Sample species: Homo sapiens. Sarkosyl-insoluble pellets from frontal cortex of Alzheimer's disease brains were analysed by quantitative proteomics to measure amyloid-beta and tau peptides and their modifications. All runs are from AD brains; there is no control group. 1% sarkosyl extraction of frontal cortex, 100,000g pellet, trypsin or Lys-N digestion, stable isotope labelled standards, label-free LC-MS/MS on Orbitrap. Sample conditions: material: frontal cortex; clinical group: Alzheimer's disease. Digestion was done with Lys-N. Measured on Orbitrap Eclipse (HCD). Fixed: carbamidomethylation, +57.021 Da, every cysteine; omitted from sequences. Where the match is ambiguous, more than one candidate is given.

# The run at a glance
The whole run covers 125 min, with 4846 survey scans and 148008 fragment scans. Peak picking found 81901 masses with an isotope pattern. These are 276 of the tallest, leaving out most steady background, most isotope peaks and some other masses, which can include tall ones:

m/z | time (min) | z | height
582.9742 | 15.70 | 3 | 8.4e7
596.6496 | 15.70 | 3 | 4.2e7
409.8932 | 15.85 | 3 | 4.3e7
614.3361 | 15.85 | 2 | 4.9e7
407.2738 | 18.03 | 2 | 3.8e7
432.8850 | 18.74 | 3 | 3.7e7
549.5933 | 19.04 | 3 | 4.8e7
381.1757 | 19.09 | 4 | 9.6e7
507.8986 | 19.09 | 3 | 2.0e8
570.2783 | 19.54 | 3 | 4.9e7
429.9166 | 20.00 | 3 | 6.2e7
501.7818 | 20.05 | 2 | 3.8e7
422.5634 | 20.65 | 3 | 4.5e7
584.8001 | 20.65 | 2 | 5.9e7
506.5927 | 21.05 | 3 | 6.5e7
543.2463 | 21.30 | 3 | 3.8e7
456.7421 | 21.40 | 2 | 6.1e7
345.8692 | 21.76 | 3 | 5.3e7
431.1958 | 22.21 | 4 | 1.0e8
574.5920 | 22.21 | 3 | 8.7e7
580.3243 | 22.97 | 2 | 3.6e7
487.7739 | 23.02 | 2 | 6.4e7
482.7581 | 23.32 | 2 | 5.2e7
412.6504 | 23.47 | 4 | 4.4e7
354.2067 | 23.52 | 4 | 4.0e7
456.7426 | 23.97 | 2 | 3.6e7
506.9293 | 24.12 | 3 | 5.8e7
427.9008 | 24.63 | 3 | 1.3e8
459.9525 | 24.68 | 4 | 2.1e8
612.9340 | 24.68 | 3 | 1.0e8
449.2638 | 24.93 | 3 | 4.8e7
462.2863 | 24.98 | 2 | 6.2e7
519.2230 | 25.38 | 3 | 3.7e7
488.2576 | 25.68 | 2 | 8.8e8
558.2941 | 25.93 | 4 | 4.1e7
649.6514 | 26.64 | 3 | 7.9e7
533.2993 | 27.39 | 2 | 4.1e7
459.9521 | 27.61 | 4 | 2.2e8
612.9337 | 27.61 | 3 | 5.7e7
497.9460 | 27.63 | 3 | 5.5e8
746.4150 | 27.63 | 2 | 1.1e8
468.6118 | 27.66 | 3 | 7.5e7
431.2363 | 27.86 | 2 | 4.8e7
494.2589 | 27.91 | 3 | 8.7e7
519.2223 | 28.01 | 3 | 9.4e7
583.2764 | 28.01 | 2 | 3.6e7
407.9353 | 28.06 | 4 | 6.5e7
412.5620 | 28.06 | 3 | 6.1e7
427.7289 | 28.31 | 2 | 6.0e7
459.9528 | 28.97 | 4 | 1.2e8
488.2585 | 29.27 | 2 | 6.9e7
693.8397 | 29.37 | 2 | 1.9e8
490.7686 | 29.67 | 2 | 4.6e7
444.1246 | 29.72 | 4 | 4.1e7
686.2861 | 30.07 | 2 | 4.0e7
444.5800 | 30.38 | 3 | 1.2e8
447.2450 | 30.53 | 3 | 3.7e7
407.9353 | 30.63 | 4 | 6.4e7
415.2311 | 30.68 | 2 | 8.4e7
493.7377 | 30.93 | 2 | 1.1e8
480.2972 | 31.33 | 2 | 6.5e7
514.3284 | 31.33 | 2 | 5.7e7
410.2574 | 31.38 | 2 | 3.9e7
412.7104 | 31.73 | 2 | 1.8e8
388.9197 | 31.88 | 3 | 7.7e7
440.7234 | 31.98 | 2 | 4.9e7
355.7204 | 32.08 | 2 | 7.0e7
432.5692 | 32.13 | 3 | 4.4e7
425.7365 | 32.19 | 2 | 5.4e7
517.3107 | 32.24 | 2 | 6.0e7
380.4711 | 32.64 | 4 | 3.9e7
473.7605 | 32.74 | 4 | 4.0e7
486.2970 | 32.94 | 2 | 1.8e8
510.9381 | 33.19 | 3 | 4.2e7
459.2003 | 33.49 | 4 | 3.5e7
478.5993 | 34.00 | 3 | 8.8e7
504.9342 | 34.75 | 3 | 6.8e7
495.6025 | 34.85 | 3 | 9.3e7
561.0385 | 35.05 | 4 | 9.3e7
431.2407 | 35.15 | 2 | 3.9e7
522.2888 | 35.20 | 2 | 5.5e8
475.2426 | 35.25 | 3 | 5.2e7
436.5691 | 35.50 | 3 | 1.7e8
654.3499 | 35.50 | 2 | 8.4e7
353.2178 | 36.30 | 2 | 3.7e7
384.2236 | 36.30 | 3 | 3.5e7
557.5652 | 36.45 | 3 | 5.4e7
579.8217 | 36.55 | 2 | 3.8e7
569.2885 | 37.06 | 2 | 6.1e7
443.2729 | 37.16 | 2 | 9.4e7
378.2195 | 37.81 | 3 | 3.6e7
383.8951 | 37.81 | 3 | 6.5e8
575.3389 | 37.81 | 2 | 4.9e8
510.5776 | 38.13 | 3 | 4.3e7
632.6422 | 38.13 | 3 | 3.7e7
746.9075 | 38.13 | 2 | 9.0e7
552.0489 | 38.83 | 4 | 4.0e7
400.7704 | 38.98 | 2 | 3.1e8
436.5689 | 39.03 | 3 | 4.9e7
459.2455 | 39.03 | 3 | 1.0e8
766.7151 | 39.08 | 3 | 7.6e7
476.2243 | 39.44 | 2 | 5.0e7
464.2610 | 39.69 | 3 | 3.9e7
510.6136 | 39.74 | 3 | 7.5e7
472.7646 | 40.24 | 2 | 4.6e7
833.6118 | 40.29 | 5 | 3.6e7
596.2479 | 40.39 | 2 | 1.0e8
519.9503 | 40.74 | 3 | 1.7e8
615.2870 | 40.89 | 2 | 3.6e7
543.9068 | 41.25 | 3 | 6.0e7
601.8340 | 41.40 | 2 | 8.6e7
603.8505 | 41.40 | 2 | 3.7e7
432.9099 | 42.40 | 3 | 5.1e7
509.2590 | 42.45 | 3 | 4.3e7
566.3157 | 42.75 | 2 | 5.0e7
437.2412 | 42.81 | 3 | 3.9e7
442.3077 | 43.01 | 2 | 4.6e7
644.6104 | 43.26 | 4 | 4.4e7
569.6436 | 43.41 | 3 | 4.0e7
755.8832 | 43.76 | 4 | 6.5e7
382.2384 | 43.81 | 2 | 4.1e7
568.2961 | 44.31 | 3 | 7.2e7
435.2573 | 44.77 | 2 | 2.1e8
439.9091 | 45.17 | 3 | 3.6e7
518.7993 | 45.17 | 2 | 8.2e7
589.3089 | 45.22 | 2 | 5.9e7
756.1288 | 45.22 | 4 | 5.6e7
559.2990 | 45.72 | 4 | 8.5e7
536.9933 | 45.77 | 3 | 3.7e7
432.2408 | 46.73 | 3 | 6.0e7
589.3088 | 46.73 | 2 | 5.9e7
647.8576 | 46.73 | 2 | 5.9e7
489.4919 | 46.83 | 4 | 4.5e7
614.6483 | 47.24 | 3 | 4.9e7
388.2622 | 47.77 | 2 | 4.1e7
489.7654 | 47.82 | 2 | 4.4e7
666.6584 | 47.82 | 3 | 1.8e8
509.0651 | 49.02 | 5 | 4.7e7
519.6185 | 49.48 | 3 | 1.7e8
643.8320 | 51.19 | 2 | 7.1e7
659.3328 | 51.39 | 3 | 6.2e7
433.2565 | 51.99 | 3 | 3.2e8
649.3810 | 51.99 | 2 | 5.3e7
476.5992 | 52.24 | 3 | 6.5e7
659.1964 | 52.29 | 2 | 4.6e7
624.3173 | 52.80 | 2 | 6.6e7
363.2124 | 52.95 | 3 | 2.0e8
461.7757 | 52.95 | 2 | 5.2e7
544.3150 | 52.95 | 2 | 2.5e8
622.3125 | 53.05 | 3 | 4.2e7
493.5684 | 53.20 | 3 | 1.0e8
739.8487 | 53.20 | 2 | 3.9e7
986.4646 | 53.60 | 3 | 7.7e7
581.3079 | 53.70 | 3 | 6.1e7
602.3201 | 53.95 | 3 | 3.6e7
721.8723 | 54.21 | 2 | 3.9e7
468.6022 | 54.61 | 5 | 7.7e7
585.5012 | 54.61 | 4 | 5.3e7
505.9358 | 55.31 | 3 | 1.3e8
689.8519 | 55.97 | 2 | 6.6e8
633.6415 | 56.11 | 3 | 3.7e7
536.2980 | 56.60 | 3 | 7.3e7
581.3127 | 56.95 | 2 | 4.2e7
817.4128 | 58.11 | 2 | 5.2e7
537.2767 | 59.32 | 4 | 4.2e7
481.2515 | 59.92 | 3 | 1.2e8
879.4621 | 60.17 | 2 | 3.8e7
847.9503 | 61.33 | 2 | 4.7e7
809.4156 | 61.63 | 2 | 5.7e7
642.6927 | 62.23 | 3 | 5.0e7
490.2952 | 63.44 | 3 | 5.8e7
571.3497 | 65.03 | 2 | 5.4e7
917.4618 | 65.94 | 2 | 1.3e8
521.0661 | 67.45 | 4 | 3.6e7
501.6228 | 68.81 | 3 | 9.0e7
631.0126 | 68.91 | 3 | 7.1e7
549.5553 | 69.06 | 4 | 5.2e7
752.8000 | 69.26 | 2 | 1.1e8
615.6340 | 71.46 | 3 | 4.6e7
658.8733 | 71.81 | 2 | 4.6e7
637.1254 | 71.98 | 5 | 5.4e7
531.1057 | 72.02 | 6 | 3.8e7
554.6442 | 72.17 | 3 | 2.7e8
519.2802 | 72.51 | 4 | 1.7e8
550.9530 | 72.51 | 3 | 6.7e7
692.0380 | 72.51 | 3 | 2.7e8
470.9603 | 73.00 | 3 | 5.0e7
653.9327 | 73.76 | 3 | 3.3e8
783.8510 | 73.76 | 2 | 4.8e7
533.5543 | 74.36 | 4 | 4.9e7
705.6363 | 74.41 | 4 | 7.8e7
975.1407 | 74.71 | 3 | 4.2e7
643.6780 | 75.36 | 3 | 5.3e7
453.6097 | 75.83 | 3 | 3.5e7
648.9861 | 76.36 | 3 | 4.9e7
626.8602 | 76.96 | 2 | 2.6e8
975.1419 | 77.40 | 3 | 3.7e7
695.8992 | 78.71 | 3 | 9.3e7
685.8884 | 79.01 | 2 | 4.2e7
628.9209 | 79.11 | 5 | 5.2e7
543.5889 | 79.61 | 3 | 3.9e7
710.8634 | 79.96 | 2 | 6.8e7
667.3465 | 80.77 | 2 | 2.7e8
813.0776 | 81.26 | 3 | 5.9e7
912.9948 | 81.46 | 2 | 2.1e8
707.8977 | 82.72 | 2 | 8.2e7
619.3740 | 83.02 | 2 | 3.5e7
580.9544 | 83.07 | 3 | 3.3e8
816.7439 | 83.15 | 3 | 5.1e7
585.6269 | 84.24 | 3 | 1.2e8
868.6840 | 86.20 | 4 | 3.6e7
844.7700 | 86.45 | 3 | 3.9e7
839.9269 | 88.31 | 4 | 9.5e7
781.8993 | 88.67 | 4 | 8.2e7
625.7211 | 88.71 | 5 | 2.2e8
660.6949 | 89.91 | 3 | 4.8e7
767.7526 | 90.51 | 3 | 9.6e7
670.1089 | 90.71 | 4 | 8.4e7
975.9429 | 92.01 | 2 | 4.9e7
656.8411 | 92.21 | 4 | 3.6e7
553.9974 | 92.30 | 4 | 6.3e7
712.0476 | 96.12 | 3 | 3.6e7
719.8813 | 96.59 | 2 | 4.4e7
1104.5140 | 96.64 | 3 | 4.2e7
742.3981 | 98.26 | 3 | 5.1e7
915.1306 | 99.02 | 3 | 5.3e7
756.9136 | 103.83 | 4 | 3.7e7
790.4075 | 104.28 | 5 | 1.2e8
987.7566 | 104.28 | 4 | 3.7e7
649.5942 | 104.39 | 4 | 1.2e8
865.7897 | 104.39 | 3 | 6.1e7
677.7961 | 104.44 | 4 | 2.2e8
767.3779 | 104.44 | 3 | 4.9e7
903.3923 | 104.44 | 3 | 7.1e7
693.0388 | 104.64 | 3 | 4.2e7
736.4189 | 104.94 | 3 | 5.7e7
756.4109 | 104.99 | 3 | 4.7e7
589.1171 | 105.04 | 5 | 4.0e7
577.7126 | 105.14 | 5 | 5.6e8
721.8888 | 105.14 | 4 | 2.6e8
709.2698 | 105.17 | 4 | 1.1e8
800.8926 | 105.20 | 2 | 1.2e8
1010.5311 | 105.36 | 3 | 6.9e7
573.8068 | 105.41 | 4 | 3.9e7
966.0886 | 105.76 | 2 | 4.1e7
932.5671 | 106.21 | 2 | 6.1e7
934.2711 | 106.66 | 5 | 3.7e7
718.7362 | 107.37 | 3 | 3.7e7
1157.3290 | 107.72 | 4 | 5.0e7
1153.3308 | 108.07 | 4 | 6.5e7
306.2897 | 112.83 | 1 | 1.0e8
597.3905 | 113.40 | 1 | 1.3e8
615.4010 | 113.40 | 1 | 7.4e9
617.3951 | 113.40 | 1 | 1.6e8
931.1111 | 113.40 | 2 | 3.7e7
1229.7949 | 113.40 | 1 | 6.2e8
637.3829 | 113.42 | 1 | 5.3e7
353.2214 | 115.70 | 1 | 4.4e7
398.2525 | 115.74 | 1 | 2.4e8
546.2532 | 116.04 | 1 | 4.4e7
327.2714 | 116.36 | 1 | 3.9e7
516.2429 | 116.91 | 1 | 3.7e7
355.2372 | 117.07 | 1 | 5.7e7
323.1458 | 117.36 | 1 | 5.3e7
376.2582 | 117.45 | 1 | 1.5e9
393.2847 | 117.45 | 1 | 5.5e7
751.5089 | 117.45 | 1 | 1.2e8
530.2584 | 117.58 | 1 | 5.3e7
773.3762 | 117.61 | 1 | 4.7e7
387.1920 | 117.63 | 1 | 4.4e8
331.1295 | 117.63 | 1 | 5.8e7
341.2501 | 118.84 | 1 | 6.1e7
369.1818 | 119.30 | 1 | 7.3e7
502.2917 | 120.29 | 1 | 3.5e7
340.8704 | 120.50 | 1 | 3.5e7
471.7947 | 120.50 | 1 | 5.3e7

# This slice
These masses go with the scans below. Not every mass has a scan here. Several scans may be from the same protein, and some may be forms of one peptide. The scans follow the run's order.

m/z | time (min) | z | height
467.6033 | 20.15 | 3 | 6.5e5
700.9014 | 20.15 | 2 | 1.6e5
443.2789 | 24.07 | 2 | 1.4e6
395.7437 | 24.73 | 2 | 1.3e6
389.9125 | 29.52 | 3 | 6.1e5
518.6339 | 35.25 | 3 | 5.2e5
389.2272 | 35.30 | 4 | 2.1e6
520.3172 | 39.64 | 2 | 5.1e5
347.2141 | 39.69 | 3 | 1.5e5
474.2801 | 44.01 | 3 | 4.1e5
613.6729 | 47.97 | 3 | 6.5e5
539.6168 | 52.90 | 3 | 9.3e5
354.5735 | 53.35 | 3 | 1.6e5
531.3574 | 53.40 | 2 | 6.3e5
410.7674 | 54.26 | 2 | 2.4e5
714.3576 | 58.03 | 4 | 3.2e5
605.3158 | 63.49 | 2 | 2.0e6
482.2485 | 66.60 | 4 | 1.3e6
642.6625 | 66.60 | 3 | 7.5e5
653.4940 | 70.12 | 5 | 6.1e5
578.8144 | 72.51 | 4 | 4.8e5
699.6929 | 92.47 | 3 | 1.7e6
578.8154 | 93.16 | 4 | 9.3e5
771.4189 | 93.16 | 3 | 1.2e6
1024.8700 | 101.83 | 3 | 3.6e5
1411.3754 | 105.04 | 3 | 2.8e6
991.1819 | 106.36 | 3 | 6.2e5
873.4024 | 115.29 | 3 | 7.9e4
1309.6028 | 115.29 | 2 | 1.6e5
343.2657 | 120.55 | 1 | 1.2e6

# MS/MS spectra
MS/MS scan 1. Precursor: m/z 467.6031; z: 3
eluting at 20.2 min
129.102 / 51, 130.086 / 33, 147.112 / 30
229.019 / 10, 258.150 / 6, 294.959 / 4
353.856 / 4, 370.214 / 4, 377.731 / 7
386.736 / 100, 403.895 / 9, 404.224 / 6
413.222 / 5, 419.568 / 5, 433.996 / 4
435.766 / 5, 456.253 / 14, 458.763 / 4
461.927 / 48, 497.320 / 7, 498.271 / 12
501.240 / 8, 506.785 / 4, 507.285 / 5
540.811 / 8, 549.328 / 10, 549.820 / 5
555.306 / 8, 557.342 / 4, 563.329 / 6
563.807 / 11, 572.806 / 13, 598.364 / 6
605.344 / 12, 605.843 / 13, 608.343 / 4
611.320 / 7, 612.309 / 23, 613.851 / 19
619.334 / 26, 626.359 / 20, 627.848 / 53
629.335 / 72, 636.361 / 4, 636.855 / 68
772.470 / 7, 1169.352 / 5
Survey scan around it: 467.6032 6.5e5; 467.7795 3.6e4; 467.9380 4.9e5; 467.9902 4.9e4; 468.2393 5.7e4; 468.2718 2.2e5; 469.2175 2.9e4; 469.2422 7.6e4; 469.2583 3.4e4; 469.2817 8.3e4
Peak annotations:
| m/z | ion |
|---|---|
| 147.112 | y1+ +K |
| 772.470 | y6+ |
| 386.736 | y6++ |
| 608.343 | y10++ |
| 636.855 | y11++ +G |
| 629.335 | b6+ |
| 506.785 | b9++ +LRN |
| 563.329 | b10++ +I |
| 627.848 | b11++ +E |
| 129.102 | y1-H2O+ |
| 130.086 | y1-NH3+ |
| 377.731 | y6-H2O++ |
| 611.320 | b6-H2O+ |
| 612.309 | b6-NH3+ |
| 498.271 | b9-NH3++ |
| 619.334 | b11-NH3++ |
| 461.927 | precursor-NH3+++ |
| 497.320 | internal-LRNI |
| 507.285 | b9++ isotope |
Assignment: KGARTDLRNIEK
Certainty: confident, 99%
Source protein: Osteoclast-stimulating factor 1 (OSTF1, Q92882)

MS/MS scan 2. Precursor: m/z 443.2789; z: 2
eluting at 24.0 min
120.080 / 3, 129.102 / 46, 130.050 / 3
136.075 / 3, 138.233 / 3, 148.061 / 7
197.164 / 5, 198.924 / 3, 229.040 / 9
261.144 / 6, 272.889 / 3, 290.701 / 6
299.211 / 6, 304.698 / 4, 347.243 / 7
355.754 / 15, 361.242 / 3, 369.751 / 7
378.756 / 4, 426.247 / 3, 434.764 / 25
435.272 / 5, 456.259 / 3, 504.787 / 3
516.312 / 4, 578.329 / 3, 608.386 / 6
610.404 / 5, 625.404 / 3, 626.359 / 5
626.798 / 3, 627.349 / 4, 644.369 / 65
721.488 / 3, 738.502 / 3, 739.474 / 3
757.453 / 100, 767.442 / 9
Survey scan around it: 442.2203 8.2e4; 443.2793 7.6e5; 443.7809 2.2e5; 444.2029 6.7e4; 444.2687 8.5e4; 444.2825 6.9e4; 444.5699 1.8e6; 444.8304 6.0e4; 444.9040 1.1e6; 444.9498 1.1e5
Peak annotations:
| m/z | ion |
|---|---|
| 148.061 | y1+ +E |
| 261.144 | y2+ +L |
| 516.312 | y4+ +RV |
| 644.369 | y5+ +Q |
| 757.453 | y6+ +L |
| 625.404 | b5+ |
| 738.502 | b6+ +L |
| 369.751 | b6++ |
| 130.050 | y1-H2O+ |
| 626.359 | y5-H2O+ |
| 627.349 | y5-NH3+ |
| 608.386 | b5-NH3+ |
| 304.698 | b5-NH3++ |
| 361.242 | b6-NH3++ |
| 434.764 | precursor-NH3++ |
Assignment: KLQRVLE
Certainty: fairly confident, 90%
Source protein: Saccharopine dehydrogenase-like oxidoreductase (SCCPDH, Q8NBX0)

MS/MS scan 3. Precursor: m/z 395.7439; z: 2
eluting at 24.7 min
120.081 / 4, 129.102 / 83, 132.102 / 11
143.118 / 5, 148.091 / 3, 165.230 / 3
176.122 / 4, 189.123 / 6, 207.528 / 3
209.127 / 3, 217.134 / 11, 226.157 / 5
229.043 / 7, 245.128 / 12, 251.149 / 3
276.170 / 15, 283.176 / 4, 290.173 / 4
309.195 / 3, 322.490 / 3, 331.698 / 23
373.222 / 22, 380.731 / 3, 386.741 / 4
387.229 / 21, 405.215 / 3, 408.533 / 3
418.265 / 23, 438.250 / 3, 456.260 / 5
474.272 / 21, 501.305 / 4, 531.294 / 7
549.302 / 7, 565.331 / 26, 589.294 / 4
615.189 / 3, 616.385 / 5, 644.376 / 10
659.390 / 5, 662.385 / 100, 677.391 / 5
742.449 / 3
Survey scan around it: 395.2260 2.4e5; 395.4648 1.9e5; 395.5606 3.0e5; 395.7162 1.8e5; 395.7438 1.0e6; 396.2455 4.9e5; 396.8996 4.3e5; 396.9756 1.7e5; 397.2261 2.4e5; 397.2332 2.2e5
Peak annotations:
| m/z | ion |
|---|---|
| 132.102 | y1+ +L |
| 189.123 | y2+ +G |
| 290.173 | y3+ +T |
| 418.265 | y4+ +K |
| 565.331 | y5+ +F |
| 283.176 | y5++ |
| 662.385 | y6+ +P |
| 331.698 | y6++ |
| 226.157 | b2+ +KP |
| 373.222 | b3+ +F |
| 659.390 | b6+ +KTG |
| 644.376 | y6-H2O+ |
| 209.127 | b2-NH3+ |
| 386.741 | precursor-H2O++ |
| 387.229 | precursor-NH3++ |
| 217.134 | internal-PF-CO |
| 245.128 | internal-PF |
| 276.170 | internal-FK |
| 474.272 | internal-PFKT |
| 531.294 | internal-PFKTG |
| 120.081 | imm F |
Assignment: KPFKTGL
Certainty: leaning, 75%
Alternatives: KPTFGKL (doubtful, 20%)
The fragments do not clearly separate these candidates.
Source protein: Asparagine--tRNA ligase, cytoplasmic (NARS1, O43776), if the peptide is right

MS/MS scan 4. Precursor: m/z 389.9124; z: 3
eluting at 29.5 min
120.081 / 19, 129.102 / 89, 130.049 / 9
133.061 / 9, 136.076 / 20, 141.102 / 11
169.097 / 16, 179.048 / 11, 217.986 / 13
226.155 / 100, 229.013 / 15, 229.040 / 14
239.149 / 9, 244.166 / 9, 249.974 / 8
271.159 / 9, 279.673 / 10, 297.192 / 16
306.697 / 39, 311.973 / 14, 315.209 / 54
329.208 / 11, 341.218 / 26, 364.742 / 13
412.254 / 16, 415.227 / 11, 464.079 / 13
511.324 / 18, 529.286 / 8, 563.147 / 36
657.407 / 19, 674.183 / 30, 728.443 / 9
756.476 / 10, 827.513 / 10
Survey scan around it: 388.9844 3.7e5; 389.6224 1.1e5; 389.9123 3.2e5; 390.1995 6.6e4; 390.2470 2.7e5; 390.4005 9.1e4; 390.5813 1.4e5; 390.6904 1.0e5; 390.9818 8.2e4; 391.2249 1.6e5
Peak annotations:
| m/z | ion |
|---|---|
| 244.166 | y2+ +KP |
| 341.218 | y3+ +P |
| 412.254 | y4+ +A |
| 511.324 | y5+ +V |
| 129.102 | b2++ +KK |
| 279.673 | b5++ +FGP |
| 657.407 | b6+ +V |
| 329.208 | b6++ |
| 756.476 | b7+ +V |
| 827.513 | b8+ +A |
| 226.155 | y2-H2O+ |
| 271.159 | b5-NH3++ |
| 297.192 | internal-APK |
| 120.081 | imm F |
Assignment: KKFGPVVAPKP
Certainty: confident, 99%
Source protein: Zyxin (ZYX, Q15942)

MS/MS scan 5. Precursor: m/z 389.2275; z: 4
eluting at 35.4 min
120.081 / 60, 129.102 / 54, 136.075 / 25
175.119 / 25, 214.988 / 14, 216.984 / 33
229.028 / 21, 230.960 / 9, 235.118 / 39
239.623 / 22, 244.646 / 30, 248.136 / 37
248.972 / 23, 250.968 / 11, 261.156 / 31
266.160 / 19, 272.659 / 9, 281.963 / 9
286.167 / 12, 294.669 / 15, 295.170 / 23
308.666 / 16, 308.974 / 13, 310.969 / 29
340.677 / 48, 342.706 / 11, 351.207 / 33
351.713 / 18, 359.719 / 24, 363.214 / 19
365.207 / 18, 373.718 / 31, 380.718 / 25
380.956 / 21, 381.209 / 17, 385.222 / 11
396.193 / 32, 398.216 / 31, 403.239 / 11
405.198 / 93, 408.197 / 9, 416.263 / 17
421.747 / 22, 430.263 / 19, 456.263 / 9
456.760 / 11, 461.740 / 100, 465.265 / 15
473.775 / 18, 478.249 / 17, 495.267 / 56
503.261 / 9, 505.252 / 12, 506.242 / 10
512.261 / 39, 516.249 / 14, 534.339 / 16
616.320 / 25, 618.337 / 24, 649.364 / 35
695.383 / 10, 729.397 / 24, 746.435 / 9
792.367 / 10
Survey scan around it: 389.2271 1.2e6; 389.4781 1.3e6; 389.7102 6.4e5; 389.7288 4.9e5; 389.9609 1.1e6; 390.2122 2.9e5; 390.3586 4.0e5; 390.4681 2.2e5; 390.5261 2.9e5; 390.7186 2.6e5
Peak annotations:
| m/z | ion |
|---|---|
| 261.156 | y2+ +KN |
| 398.216 | y3+ +H |
| 495.267 | y4+ +P |
| 248.136 | y4++ |
| 695.383 | y6+ +SL |
| 746.435 | b6+ |
| 373.718 | b6++ |
| 430.263 | b7++ +L |
| 473.775 | b8++ +S |
| 239.623 | y4-NH3++ |
| 616.320 | b5-NH3+ |
| 308.666 | b5-NH3++ |
| 729.397 | b6-NH3+ |
| 365.207 | b6-NH3++ |
| 421.747 | b7-NH3++ |
| 465.265 | b8-NH3++ |
| 363.214 | internal-PHK |
| 505.252 | internal-ARNY |
| 136.075 | imm Y |
Assignment: KARNYLLSLPHKN
Certainty: confident, 99%
Source protein: Mitogen-activated protein kinase 1 (MAPK1, P28482)

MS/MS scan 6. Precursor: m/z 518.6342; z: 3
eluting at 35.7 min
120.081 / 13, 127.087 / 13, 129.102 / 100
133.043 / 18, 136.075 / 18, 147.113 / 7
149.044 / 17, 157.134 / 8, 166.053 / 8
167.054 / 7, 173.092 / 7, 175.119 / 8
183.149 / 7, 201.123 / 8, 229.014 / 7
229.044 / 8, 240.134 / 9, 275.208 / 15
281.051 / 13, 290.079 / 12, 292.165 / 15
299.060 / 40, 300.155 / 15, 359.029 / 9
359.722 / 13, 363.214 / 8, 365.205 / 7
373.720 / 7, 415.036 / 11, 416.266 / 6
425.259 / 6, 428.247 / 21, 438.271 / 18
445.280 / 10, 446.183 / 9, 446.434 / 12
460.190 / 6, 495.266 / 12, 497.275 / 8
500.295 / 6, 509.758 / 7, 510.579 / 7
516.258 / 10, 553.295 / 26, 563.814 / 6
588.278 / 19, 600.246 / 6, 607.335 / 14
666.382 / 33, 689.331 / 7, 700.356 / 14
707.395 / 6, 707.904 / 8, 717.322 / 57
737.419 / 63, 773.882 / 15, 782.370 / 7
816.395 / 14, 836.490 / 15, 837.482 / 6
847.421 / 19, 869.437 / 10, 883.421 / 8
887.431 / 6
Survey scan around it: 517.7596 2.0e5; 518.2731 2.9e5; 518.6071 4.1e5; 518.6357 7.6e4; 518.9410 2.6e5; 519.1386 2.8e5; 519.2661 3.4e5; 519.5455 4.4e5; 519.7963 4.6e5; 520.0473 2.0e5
Peak annotations:
| m/z | ion |
|---|---|
| 495.266 | y4+ |
| 373.720 | b6++ |
| 365.205 | b6-NH3++ |
| 136.075 | imm Y |
Assignment: KARNYLLSLPHKN
Certainty: tentative, 60%
Alternatives: something else (tentative, 40%)
Source protein: Mitogen-activated protein kinase 1 (MAPK1, P28482), if the peptide is right
Further peaks fit a co-eluting peptide: KEAVCEVALDYKK (3+, m/z 518.27): y1+ 147.113, y2+ 275.208, b4+ 428.247, y3+ 438.271, y4+ 553.295, b5+ 588.278, y5+ 666.382, b6+ 717.322, y6+ 737.419, b7+ 816.395, y7+ 836.490, b8+ 887.431

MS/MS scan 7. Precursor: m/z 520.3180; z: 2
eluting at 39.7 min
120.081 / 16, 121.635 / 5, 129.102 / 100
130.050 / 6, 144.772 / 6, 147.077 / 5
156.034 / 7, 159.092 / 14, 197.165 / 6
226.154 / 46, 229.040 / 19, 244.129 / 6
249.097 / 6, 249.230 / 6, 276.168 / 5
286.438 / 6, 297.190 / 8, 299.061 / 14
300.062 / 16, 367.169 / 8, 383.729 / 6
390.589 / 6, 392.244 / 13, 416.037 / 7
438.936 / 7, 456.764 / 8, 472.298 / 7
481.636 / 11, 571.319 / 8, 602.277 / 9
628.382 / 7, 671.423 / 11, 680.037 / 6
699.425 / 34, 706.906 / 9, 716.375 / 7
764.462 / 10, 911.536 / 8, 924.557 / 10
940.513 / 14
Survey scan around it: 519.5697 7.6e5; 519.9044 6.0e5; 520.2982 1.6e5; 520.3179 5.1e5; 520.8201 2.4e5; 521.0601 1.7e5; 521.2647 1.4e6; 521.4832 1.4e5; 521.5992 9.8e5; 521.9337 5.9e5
Peak annotations:
| m/z | ion |
|---|---|
| 764.462 | y8+ |
| 911.536 | y9+ +F |
| 276.168 | b2+ +KF |
| 628.382 | b6+ |
| 699.425 | b7+ +A |
| 924.557 | b9+ +PK |
| 226.154 | y2-H2O+ |
| 297.190 | y6-NH3++ |
| 671.423 | a7+ |
| 120.081 | imm F |
Assignment: KFGPVVAPKP
Certainty: confident, 99%
Source protein: Zyxin (ZYX, Q15942)

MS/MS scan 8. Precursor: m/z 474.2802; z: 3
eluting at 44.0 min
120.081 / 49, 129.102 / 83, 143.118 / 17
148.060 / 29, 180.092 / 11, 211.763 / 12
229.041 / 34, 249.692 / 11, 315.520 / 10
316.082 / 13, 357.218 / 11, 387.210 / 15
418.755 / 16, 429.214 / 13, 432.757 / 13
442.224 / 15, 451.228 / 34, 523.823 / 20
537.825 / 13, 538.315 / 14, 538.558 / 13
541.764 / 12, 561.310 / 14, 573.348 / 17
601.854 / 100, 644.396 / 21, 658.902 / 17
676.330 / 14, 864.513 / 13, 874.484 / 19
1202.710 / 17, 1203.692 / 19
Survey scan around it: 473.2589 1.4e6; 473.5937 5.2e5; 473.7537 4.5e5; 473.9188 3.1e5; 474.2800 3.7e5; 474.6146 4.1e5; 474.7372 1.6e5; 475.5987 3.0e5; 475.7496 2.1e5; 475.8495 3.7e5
Peak annotations:
| m/z | ion |
|---|---|
| 864.513 | b7+ |
| 432.757 | b7++ |
| 537.825 | b9++ +PL |
| 573.348 | b10++ +A |
| 1202.710 | b11+ +G |
| 601.854 | b11++ |
Assignment: KTVHERIPLAGLS
Certainty: fairly confident, 90%
Source protein: Rap1 GTPase-activating protein 2 (RAP1GAP2, Q684P5)

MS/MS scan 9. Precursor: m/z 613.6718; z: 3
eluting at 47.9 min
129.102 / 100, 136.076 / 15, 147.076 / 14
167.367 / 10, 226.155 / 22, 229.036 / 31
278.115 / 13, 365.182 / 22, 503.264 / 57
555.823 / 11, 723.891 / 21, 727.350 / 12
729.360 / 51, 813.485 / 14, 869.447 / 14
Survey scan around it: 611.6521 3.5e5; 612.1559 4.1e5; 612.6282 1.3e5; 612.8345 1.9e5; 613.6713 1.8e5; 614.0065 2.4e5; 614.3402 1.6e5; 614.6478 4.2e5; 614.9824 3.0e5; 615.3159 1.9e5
Peak annotations:
| m/z | ion |
|---|---|
| 278.115 | y2+ +CV |
| 503.264 | y4+ +PK |
| 729.360 | y6+ +PE |
| 365.182 | y6++ |
| 813.485 | b7+ |
| 555.823 | b10++ +PSL |
| 226.155 | internal-PK |
Assignment: KITIKNDPSLPEPKCV
Certainty: fairly confident, 90%
Source protein: Asparagine--tRNA ligase, cytoplasmic (NARS1, O43776)

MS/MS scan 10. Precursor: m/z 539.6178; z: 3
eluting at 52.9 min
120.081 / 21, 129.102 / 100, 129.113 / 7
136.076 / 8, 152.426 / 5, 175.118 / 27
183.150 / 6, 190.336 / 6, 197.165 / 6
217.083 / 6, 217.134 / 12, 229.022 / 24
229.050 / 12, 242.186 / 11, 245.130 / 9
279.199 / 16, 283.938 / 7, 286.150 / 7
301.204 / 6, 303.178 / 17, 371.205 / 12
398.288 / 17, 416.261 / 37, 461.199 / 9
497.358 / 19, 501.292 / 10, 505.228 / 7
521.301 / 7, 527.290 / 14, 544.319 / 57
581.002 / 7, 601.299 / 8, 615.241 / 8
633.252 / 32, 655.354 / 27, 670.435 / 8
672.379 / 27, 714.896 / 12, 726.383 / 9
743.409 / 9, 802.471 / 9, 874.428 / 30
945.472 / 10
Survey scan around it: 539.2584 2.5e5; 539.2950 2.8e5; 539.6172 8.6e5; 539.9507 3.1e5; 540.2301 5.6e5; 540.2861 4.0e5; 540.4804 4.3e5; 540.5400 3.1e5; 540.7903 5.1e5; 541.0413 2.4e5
Peak annotations:
| m/z | ion |
|---|---|
| 175.118 | y1+ +R |
| 303.178 | y2+ +Q |
| 416.261 | y3+ +L |
| 544.319 | y4+ +Q |
| 672.379 | y5+ +Q |
| 743.409 | y6+ +A |
| 242.186 | b2+ +KL |
| 874.428 | b8+ |
| 945.472 | b9+ +A |
| 601.299 | b11++ +QQ |
| 286.150 | y2-NH3+ |
| 527.290 | y4-NH3+ |
| 655.354 | y5-NH3+ |
| 726.383 | y6-NH3+ |
| 371.205 | b7-H2O++ |
| 217.083 | internal-TD |
| 217.134 | internal-PF-CO |
| 245.130 | internal-PF |
| 633.252 | internal-PFTDGD |
| 120.081 | imm F |
| 129.113 | imm R |
Assignment: KLPFTDGDAQQLQR
Certainty: confident, 99%
Source protein: Rap1 GTPase-activating protein 2 (RAP1GAP2, Q684P5)

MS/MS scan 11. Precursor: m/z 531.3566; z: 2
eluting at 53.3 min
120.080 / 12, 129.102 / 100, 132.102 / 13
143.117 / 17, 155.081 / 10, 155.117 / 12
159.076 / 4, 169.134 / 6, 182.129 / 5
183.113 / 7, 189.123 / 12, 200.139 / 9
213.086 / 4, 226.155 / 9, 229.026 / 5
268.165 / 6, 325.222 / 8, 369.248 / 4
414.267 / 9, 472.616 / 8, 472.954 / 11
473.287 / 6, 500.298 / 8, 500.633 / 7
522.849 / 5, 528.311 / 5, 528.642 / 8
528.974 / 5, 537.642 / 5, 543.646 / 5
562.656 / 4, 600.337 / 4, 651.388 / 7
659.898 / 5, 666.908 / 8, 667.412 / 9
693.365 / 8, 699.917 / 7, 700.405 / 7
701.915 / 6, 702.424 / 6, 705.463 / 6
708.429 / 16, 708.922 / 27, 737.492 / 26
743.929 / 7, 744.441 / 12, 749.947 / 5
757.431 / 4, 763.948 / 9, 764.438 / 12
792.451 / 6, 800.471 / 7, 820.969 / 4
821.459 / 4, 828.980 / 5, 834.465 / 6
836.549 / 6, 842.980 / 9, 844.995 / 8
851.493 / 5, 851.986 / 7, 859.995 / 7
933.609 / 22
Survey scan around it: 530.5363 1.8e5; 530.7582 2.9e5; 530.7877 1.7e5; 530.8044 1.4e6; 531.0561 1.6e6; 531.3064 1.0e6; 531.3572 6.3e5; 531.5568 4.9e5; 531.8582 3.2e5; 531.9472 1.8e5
Peak annotations:
| m/z | ion |
|---|---|
| 132.102 | y1+ +L |
| 414.267 | y4+ +GPK |
| 737.492 | y7+ +PLI |
| 369.248 | y7++ |
| 836.549 | y8+ +V |
| 933.609 | y9+ +P |
| 226.155 | b2+ +KP |
| 325.222 | b3+ +V |
| 705.463 | b7+ |
| 522.849 | precursor-NH3++ |
Assignment: KPVPLIGPKL
Certainty: confident, 99%
Source protein: Saccharopine dehydrogenase-like oxidoreductase (SCCPDH, Q8NBX0)

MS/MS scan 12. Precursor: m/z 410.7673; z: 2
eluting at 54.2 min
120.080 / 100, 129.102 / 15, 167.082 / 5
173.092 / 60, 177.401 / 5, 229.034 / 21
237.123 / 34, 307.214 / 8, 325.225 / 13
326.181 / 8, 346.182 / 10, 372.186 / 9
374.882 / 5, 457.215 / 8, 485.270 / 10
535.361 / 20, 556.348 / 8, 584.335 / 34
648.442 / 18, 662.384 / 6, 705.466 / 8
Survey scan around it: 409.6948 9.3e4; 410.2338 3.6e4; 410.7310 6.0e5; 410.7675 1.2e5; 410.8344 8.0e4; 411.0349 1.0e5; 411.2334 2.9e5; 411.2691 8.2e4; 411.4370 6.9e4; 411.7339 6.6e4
Against scan 11, this peptide measures about 241.18 Da lighter. The peaks in common include that scan's b3+ and b7+. Shifted by that mass: that scan's y4+ to 173.092 (y2+ here).
Peak annotations:
| m/z | ion |
|---|---|
| 173.092 | y2+ +GP |
| 325.225 | b3+ +KPV |
| 535.361 | b5+ +PL |
| 648.442 | b6+ +I |
| 705.466 | b7+ +G |
| 307.214 | b3-H2O+ |
Assignment: KPVPLIGP
Certainty: confident, 99%
Source protein: Saccharopine dehydrogenase-like oxidoreductase (SCCPDH, Q8NBX0)

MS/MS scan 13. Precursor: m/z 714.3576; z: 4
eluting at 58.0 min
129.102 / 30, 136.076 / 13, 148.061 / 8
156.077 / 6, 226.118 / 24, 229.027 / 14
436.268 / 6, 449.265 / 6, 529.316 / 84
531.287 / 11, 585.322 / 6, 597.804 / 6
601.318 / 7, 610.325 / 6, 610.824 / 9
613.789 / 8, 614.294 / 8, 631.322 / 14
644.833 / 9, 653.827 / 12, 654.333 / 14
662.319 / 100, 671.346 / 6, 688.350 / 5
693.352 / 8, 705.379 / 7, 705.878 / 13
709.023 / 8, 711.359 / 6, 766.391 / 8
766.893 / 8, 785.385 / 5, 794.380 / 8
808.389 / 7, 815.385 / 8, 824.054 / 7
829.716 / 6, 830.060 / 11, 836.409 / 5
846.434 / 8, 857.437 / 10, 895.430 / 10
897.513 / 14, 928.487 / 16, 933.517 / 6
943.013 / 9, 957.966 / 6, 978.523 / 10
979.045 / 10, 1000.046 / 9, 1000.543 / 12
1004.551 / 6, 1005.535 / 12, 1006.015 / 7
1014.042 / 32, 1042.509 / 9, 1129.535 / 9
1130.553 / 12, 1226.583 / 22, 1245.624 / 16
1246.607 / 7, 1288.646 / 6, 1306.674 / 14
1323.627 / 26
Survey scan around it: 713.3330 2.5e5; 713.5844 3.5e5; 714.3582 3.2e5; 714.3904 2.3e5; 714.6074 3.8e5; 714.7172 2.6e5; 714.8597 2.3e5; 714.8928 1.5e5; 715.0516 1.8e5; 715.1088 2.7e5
Peak annotations:
| m/z | ion |
|---|---|
| 148.061 | y1+ +E |
| 631.322 | y5+ |
| 794.380 | y6+ +Y |
| 895.430 | y7+ +T |
| 1042.509 | y8+ +F |
| 1129.535 | y9+ +S |
| 1226.583 | y10+ +P |
| 613.789 | y10++ |
| 1323.627 | y11+ +P |
| 662.319 | y11++ |
| 436.268 | b4+ |
| 933.517 | b9+ |
| 1004.551 | b10+ +A |
| 531.287 | b11++ +G |
| 610.325 | b13++ +TG |
| 1306.674 | b14+ +S |
| 766.391 | b16++ +PQ |
| 614.294 | y5-NH3+ |
| 601.318 | b13-H2O++ |
| 1288.646 | b14-H2O+ |
| 644.833 | b14-H2O++ |
| 693.352 | b15-H2O++ |
| 136.076 | imm Y |
| 610.824 | b13++ isotope |
| 766.893 | b16++ isotope |
Assignment: KLGHPEALSAGTGSPQPPSFTYAQQRE
Certainty: confident, 99%
Source protein: Zyxin (ZYX, Q15942)

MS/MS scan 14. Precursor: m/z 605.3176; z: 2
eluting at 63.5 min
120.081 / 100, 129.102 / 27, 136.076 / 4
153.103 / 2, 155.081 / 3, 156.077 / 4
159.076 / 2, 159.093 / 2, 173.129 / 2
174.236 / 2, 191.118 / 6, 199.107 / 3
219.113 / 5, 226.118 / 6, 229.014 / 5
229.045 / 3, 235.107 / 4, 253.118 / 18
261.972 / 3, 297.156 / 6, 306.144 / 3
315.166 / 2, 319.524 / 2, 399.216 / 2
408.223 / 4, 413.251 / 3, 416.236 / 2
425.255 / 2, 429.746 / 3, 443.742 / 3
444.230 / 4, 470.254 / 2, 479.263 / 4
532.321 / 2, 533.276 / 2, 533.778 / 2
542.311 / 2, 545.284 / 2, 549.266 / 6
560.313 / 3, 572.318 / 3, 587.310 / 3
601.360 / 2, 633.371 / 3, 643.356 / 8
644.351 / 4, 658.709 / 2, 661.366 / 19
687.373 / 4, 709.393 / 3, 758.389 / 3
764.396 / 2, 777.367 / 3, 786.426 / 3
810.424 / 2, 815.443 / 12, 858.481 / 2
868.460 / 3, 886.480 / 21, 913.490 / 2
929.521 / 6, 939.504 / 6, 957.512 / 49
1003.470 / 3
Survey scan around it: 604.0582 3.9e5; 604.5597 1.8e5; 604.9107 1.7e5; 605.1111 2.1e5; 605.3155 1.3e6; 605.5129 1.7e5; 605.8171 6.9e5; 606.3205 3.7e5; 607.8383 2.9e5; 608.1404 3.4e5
Peak annotations:
| m/z | ion |
|---|---|
| 253.118 | y2+ +FS |
| 549.266 | y6+ |
| 413.251 | b5+ |
| 560.313 | b6+ +F |
| 661.366 | b7+ +T |
| 815.443 | b9+ +PG |
| 408.223 | b9++ |
| 886.480 | b10+ +A |
| 443.742 | b10++ |
| 957.512 | b11+ +A |
| 479.263 | b11++ |
| 235.107 | y2-H2O+ |
| 306.144 | y3-H2O+ |
| 297.156 | b4-NH3+ |
| 542.311 | b6-H2O+ |
| 643.356 | b7-H2O+ |
| 399.216 | b9-H2O++ |
| 868.460 | b10-H2O+ |
| 939.504 | b11-H2O+ |
| 470.254 | b11-H2O++ |
| 532.321 | a6+ |
| 633.371 | a7+ |
| 858.481 | a10+ |
| 929.521 | a11+ |
| 155.081 | internal-PG |
| 191.118 | internal-AF-CO |
| 199.107 | internal-TP |
| 219.113 | internal-AF |
| 226.118 | internal-PGA |
| 120.081 | imm F |
Assignment: KAGGVFTPGAAFS
Certainty: confident, 99%
Source protein: Saccharopine dehydrogenase-like oxidoreductase (SCCPDH, Q8NBX0)

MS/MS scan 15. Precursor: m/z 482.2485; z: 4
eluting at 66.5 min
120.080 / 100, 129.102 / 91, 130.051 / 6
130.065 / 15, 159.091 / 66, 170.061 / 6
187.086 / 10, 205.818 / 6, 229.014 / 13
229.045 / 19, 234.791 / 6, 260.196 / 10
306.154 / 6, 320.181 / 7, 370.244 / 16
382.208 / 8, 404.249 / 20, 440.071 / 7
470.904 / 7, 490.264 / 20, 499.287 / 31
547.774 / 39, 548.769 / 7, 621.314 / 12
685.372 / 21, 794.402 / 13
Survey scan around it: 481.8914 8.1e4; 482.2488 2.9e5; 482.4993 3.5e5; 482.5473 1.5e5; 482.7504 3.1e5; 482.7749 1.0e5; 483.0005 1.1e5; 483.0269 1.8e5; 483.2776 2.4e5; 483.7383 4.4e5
Peak annotations:
| m/z | ion |
|---|---|
| 260.196 | y2+ +KL |
| 404.249 | y4+ +GS |
| 794.402 | y7+ +DFQ |
| 490.264 | y9++ +GK |
| 547.774 | y10++ +D |
| 621.314 | y11++ +F |
| 370.244 | b4+ |
| 499.287 | b5+ +E |
| 685.372 | b6+ +W |
| 120.080 | imm F |
| 159.091 | imm W |
Assignment: KAAVEWFDGKDFQGSKL
Certainty: confident, 99%
Source protein: RNA-binding protein EWS (EWSR1, Q01844)

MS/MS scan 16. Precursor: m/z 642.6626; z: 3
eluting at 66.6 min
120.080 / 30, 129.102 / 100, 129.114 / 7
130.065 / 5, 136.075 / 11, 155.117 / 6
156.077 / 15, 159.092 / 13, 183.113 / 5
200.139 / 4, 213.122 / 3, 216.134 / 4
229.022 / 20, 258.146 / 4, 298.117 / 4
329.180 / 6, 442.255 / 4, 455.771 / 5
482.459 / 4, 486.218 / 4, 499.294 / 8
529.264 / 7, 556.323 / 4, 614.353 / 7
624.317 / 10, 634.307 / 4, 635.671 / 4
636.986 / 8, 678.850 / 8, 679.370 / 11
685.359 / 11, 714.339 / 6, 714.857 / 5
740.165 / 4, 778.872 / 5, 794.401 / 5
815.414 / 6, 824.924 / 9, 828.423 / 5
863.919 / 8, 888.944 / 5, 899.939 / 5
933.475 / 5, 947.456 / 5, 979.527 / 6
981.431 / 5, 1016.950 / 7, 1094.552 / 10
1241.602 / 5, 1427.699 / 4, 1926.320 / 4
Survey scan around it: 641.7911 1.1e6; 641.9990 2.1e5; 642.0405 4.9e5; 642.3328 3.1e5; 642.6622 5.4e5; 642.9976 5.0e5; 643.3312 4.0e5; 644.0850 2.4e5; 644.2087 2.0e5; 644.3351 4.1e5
The same neutral mass as scan 15, in a different charge state and at about the same time. Shared peaks include scan 15's b5+, b6+ and y7+.
Peak annotations:
| m/z | ion |
|---|---|
| 679.370 | y6+ |
| 794.401 | y7+ +D |
| 979.527 | y9+ +GK |
| 1094.552 | y10+ +D |
| 1241.602 | y11+ +F |
| 1427.699 | y12+ +W |
| 714.339 | y12++ |
| 778.872 | y13++ +E |
| 828.423 | y14++ +V |
| 863.919 | y15++ +A |
| 200.139 | b2+ +KA |
| 499.294 | b5+ +AVE |
| 685.359 | b6+ +W |
| 947.456 | b8+ +FD |
| 624.317 | b11++ +GKD |
| 258.146 | y5-NH3++ |
| 183.113 | b2-NH3+ |
| 815.414 | b7-NH3+ |
| 888.944 | b16-H2O++ |
| 636.986 | precursor-NH3+++ |
| 120.080 | imm F |
| 159.092 | imm W |
Assignment: KAAVEWFDGKDFQGSKL
Certainty: confident, 99%
Source protein: RNA-binding protein EWS (EWSR1, Q01844)

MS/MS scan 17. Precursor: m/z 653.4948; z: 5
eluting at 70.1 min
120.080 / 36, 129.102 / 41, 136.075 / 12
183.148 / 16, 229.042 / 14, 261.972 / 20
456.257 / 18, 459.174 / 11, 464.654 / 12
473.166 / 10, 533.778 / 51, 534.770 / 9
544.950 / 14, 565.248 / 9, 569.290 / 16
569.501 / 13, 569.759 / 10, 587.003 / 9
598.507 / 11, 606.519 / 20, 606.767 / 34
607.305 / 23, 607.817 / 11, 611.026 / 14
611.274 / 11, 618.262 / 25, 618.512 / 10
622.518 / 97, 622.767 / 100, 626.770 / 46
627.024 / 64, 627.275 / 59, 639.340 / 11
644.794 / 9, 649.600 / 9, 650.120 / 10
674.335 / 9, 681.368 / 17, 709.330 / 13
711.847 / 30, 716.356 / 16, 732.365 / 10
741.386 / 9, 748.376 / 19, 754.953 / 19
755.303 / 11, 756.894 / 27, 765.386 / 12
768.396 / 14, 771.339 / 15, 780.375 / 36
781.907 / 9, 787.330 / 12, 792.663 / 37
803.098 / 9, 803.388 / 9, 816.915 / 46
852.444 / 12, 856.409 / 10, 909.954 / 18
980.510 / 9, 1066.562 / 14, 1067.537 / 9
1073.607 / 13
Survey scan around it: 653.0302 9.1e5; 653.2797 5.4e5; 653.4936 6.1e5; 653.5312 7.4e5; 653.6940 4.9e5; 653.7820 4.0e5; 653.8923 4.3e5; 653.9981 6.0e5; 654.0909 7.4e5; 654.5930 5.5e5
Peak annotations:
| m/z | ion |
|---|---|
| 741.386 | y6+ |
| 856.409 | y7+ +D |
| 1066.562 | y9+ +PL |
| 533.778 | y9++ |
| 607.305 | y10++ +F |
| 644.794 | b11++ |
| 709.330 | b12++ +E |
| 120.080 | imm F |
Assignment: KCEDCGKPLSIEADDNGCFPLDGHVLCR selected as M+1
Certainty: tentative, 55%
Alternatives: something else (tentative, 45%)
Source protein: Zyxin (ZYX, Q15942), if the peptide is right

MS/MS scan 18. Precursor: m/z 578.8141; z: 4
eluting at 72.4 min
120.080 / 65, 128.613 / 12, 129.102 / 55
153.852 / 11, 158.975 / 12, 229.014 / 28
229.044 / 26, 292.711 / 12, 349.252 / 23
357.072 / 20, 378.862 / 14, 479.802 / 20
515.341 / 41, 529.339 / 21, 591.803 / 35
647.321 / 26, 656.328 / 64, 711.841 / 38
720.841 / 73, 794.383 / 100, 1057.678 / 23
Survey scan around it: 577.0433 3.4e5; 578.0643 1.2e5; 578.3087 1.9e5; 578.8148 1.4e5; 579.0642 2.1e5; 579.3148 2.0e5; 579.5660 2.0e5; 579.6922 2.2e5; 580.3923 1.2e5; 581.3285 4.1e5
Peak annotations:
| m/z | ion |
|---|---|
| 591.803 | y10++ |
| 656.328 | y11++ +E |
| 720.841 | y12++ +E |
| 794.383 | y13++ +F |
| 647.321 | y11-H2O++ |
| 711.841 | y12-H2O++ |
| 120.080 | imm F |
Assignment: KLKELIFEETARFQPGYRS
Certainty: tentative, 60%
Alternatives: something else (tentative, 40%)
Source protein: Mitogen-activated protein kinase 1 (MAPK1, P28482), if the peptide is right

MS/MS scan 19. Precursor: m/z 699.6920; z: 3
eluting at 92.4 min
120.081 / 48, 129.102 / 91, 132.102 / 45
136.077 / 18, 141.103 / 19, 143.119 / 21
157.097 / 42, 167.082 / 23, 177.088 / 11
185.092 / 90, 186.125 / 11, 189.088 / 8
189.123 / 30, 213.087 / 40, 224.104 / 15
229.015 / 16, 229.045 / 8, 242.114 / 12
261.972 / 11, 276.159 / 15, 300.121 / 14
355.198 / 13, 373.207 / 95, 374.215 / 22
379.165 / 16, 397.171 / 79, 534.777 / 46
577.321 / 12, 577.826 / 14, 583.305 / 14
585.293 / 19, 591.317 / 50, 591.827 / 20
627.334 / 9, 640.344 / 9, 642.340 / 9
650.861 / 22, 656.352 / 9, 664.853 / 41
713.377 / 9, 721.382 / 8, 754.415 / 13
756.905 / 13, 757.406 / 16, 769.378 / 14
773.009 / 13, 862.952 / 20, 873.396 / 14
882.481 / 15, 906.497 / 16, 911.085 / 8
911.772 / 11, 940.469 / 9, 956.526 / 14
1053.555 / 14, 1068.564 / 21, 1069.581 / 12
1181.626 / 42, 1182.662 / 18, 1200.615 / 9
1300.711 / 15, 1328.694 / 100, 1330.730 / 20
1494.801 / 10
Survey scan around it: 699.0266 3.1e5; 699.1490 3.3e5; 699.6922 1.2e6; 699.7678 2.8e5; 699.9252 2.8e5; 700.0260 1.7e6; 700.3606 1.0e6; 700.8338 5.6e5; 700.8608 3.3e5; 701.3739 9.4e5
Peak annotations:
| m/z | ion |
|---|---|
| 132.102 | y1+ +L |
| 189.123 | y2+ +G |
| 276.159 | y3+ +S |
| 373.207 | y4+ +P |
| 585.293 | y6+ +PD |
| 769.378 | y8+ +PS |
| 754.415 | b6+ |
| 882.481 | b7+ +Q |
| 534.777 | b9++ +GE |
| 1181.626 | b10+ +L |
| 591.317 | b10++ |
| 1328.694 | b11+ +F |
| 664.853 | b11++ |
| 713.377 | b12++ +P |
| 355.198 | y4-H2O+ |
| 186.125 | b3-H2O++ |
| 157.097 | internal-PS-CO |
| 167.082 | internal-PS-H2O |
| 185.092 | internal-PS |
| 213.087 | internal-PD |
| 224.104 | internal-PSG-H2O |
| 242.114 | internal-PSG |
| 397.171 | internal-PSPD |
| 120.081 | imm F |
Assignment: KFLLDHQGELFPSPDPSGL
Certainty: confident, 99%
Source protein: Rho GTPase-activating protein 1 (ARHGAP1, Q07960)

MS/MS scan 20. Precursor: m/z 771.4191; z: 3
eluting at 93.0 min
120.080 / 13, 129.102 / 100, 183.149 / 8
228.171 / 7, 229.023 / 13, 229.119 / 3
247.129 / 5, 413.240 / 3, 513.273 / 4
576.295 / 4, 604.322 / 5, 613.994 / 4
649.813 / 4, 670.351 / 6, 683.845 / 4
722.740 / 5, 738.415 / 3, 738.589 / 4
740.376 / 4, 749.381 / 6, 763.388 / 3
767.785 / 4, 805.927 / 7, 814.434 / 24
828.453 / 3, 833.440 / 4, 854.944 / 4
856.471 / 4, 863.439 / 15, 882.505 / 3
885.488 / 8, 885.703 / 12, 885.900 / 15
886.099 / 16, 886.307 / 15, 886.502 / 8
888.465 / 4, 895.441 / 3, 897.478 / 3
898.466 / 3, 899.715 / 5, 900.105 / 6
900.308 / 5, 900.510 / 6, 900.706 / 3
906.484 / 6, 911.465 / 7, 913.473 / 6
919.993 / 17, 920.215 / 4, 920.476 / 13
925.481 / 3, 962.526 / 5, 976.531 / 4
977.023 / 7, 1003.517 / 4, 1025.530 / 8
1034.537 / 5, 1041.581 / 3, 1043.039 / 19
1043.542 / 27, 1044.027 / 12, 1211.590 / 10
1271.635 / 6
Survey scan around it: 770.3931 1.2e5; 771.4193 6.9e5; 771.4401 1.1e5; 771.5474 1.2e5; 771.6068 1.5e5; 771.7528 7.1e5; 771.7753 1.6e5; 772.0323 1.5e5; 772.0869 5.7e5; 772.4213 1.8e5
Peak annotations:
| m/z | ion |
|---|---|
| 247.129 | y2+ +LD |
| 1271.635 | y12+ |
| 1043.039 | y18++ |
| 228.171 | b2+ +KV |
| 1041.581 | b8+ |
| 763.388 | b13++ |
| 977.023 | b17++ |
| 229.119 | y2-H2O+ |
| 856.471 | y8-H2O+ |
| 1043.542 | y10-NH3+ |
| 1034.537 | y18-NH3++ |
| 120.080 | imm F |
Assignment: KVPWNRLFPNADSKALDLLD
Certainty: fairly confident, 90%
Source protein: Mitogen-activated protein kinase 1 (MAPK1, P28482)

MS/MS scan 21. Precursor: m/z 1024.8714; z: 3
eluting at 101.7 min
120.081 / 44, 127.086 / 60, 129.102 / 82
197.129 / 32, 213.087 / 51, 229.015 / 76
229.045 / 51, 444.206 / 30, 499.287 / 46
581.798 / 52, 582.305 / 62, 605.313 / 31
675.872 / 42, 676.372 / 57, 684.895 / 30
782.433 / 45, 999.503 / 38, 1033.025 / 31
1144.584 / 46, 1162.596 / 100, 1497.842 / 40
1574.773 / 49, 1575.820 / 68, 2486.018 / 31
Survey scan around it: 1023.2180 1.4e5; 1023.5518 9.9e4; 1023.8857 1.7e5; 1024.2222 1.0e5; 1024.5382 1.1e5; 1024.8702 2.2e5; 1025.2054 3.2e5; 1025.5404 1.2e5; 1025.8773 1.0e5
Peak annotations:
| m/z | ion |
|---|---|
| 605.313 | y5+ |
| 1162.596 | y10+ |
| 581.798 | y10++ |
| 1574.773 | y14+ |
| 499.287 | b5+ |
| 782.433 | b8+ +PSV |
| 675.872 | b14++ |
| 1144.584 | y10-H2O+ |
| 120.081 | imm F |
| 582.305 | y10++ isotope |
| 676.372 | b14++ isotope |
Assignment: KLAADPSVVNLGQGFPDISPPTYVKEELS selected as M+1
Certainty: tentative, 60%
Alternatives: something else (tentative, 40%)
Source protein: Kynurenine--oxoglutarate transaminase 3 (KYAT3, Q6YP21), if the peptide is right

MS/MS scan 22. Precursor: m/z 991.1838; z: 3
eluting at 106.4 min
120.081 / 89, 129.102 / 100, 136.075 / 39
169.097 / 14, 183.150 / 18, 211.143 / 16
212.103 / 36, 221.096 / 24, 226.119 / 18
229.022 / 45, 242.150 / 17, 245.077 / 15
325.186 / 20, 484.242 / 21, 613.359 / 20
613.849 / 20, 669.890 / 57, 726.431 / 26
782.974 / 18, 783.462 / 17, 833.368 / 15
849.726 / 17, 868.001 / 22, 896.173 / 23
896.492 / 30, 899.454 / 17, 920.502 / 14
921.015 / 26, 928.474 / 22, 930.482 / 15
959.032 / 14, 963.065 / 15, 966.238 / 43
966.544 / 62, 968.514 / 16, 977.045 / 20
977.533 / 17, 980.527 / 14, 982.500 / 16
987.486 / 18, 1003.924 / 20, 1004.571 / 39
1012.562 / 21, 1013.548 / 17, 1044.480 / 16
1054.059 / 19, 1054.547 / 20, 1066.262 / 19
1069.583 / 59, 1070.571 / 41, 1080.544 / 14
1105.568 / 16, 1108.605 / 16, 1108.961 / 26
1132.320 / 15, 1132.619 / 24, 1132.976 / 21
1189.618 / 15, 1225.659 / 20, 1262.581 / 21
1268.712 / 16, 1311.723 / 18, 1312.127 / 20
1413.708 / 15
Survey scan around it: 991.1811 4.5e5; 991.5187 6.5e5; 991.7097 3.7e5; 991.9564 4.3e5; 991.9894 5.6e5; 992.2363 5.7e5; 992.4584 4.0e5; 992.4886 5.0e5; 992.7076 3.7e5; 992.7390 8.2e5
Peak annotations:
| m/z | ion |
|---|---|
| 221.096 | y2+ +MA |
| 833.368 | y8+ |
| 669.890 | b13++ |
| 726.431 | b14++ +I |
| 782.974 | b15++ +I |
| 920.502 | b17++ +CD |
| 977.045 | b18++ +I |
| 1012.562 | b19++ +A |
Assignment: KLGRPTLSSEVGIIICDIANPASLDEMA selected as M+1
Certainty: fairly confident, 90%
Source protein: Saccharopine dehydrogenase-like oxidoreductase (SCCPDH, Q8NBX0)

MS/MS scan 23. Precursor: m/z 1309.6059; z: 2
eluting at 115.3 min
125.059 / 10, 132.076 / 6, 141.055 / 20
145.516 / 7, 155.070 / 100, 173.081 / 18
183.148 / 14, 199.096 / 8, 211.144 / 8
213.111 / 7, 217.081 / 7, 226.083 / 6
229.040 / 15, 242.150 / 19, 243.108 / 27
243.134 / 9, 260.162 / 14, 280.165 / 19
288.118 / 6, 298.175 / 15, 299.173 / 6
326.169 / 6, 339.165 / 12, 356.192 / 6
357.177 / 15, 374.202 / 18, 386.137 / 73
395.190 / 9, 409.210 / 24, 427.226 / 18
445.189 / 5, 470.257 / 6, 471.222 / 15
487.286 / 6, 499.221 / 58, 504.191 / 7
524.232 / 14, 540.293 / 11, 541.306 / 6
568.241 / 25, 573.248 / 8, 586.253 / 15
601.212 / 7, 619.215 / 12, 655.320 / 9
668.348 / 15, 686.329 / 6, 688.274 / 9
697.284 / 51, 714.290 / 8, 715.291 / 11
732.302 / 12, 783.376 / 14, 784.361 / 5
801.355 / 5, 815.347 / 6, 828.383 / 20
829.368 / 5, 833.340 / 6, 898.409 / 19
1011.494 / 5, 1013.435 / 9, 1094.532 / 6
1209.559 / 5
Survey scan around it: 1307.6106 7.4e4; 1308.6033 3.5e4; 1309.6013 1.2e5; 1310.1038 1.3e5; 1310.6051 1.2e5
Peak annotations:
| m/z | ion |
|---|---|
| 260.162 | y2+ +QL |
| 374.202 | y3+ +N |
| 487.286 | y4+ +L |
| 386.137 | b3+ +[Acetyl]-MDP |
| 499.221 | b4+ +L |
| 586.253 | b5+ +S |
| 715.291 | b6+ +E |
| 828.383 | b7+ +L |
| 242.150 | y2-H2O+ |
| 243.134 | y2-NH3+ |
| 356.192 | y3-H2O+ |
| 357.177 | y3-NH3+ |
| 470.257 | y4-NH3+ |
| 568.241 | b5-H2O+ |
| 697.284 | b6-H2O+ |
| 280.165 | internal-PLS-H2O |
| 288.118 | internal-SEA |
| 298.175 | internal-PLS |
| 299.173 | internal-ALN |
| 326.169 | internal-DPL |
| 427.226 | internal-ALNQ |
| 445.189 | internal-DDLT |
Assignment: [Acetyl]-MDPLSELQDDLTLDDTSEALNQL
Certainty: fairly confident, 90%
Source protein: Rho GTPase-activating protein 1 (ARHGAP1, Q07960)

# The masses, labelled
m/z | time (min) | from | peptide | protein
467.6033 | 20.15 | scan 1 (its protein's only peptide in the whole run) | KGARTDLRNIEK | OSTF1 (rests on one peptide)
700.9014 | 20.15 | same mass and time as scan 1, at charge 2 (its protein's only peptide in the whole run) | KGARTDLRNIEK | OSTF1 (rests on one peptide)
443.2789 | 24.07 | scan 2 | KLQRVLE | SCCPDH
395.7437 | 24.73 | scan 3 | KPFKTGL (uncertain) | NARS1, if the peptide is right
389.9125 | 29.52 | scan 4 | KKFGPVVAPKP | ZYX
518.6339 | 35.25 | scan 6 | KARNYLLSLPHKN (uncertain) | MAPK1, if the peptide is right
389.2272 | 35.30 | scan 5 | KARNYLLSLPHKN | MAPK1
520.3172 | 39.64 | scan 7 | KFGPVVAPKP | ZYX
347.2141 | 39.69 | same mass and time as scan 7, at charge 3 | KFGPVVAPKP | ZYX
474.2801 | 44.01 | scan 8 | KTVHERIPLAGLS | RAP1GAP2
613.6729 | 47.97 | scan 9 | KITIKNDPSLPEPKCV | NARS1
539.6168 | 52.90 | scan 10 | KLPFTDGDAQQLQR | RAP1GAP2
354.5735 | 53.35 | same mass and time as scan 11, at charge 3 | KPVPLIGPKL | SCCPDH
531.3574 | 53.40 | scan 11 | KPVPLIGPKL | SCCPDH
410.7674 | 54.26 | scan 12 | KPVPLIGP | SCCPDH
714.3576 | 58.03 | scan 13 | KLGHPEALSAGTGSPQPPSFTYAQQRE | ZYX
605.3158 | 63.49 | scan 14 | KAGGVFTPGAAFS | SCCPDH
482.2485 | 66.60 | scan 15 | KAAVEWFDGKDFQGSKL | EWSR1
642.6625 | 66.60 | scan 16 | KAAVEWFDGKDFQGSKL | EWSR1
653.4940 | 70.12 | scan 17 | KCEDCGKPLSIEADDNGCFPLDGHVLCR selected as M+1 (uncertain) | ZYX, if the peptide is right
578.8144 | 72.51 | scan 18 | KLKELIFEETARFQPGYRS (uncertain) | MAPK1, if the peptide is right
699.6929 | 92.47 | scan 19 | KFLLDHQGELFPSPDPSGL | ARHGAP1
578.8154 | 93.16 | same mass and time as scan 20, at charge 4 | KVPWNRLFPNADSKALDLLD | MAPK1
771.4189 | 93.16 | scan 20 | KVPWNRLFPNADSKALDLLD | MAPK1
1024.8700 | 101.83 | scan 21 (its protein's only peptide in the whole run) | KLAADPSVVNLGQGFPDISPPTYVKEELS selected as M+1 (uncertain) | KYAT3, if the peptide is right (rests on one peptide)
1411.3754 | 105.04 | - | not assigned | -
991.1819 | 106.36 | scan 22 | KLGRPTLSSEVGIIICDIANPASLDEMA selected as M+1 | SCCPDH
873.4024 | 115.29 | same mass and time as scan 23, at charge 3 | [Acetyl]-MDPLSELQDDLTLDDTSEALNQL | ARHGAP1
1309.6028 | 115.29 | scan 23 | [Acetyl]-MDPLSELQDDLTLDDTSEALNQL | ARHGAP1
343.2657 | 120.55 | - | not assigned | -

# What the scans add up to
- Scans 2, 11, 12, 14 and 22: 5 peptides of Saccharopine dehydrogenase-like oxidoreductase (SCCPDH, Q8NBX0). These scans cover residues 51-57, 62-89, 220-229 and 394-406 of its 429 residues.
- Scans 4, 7 and 13: 3 peptides of Zyxin (ZYX, Q15942). These scans cover residues 24-34 and 295-321 of its 572 residues. Scan 17 may belong here too.
- Scans 5 and 20: 2 peptides of Mitogen-activated protein kinase 1 (MAPK1, P28482). These scans cover residues 259-291 of its 360 residues. Scans 6 and 18 may belong here too.
- Scans 8 and 10: 2 peptides of Rap1 GTPase-activating protein 2 (RAP1GAP2, Q684P5). These scans cover residues 203-215 and 338-351 of its 730 residues.
- Scans 19 and 23: 2 peptides of Rho GTPase-activating protein 1 (ARHGAP1, Q07960). These scans cover residues 1-23 and 421-439 of its 439 residues.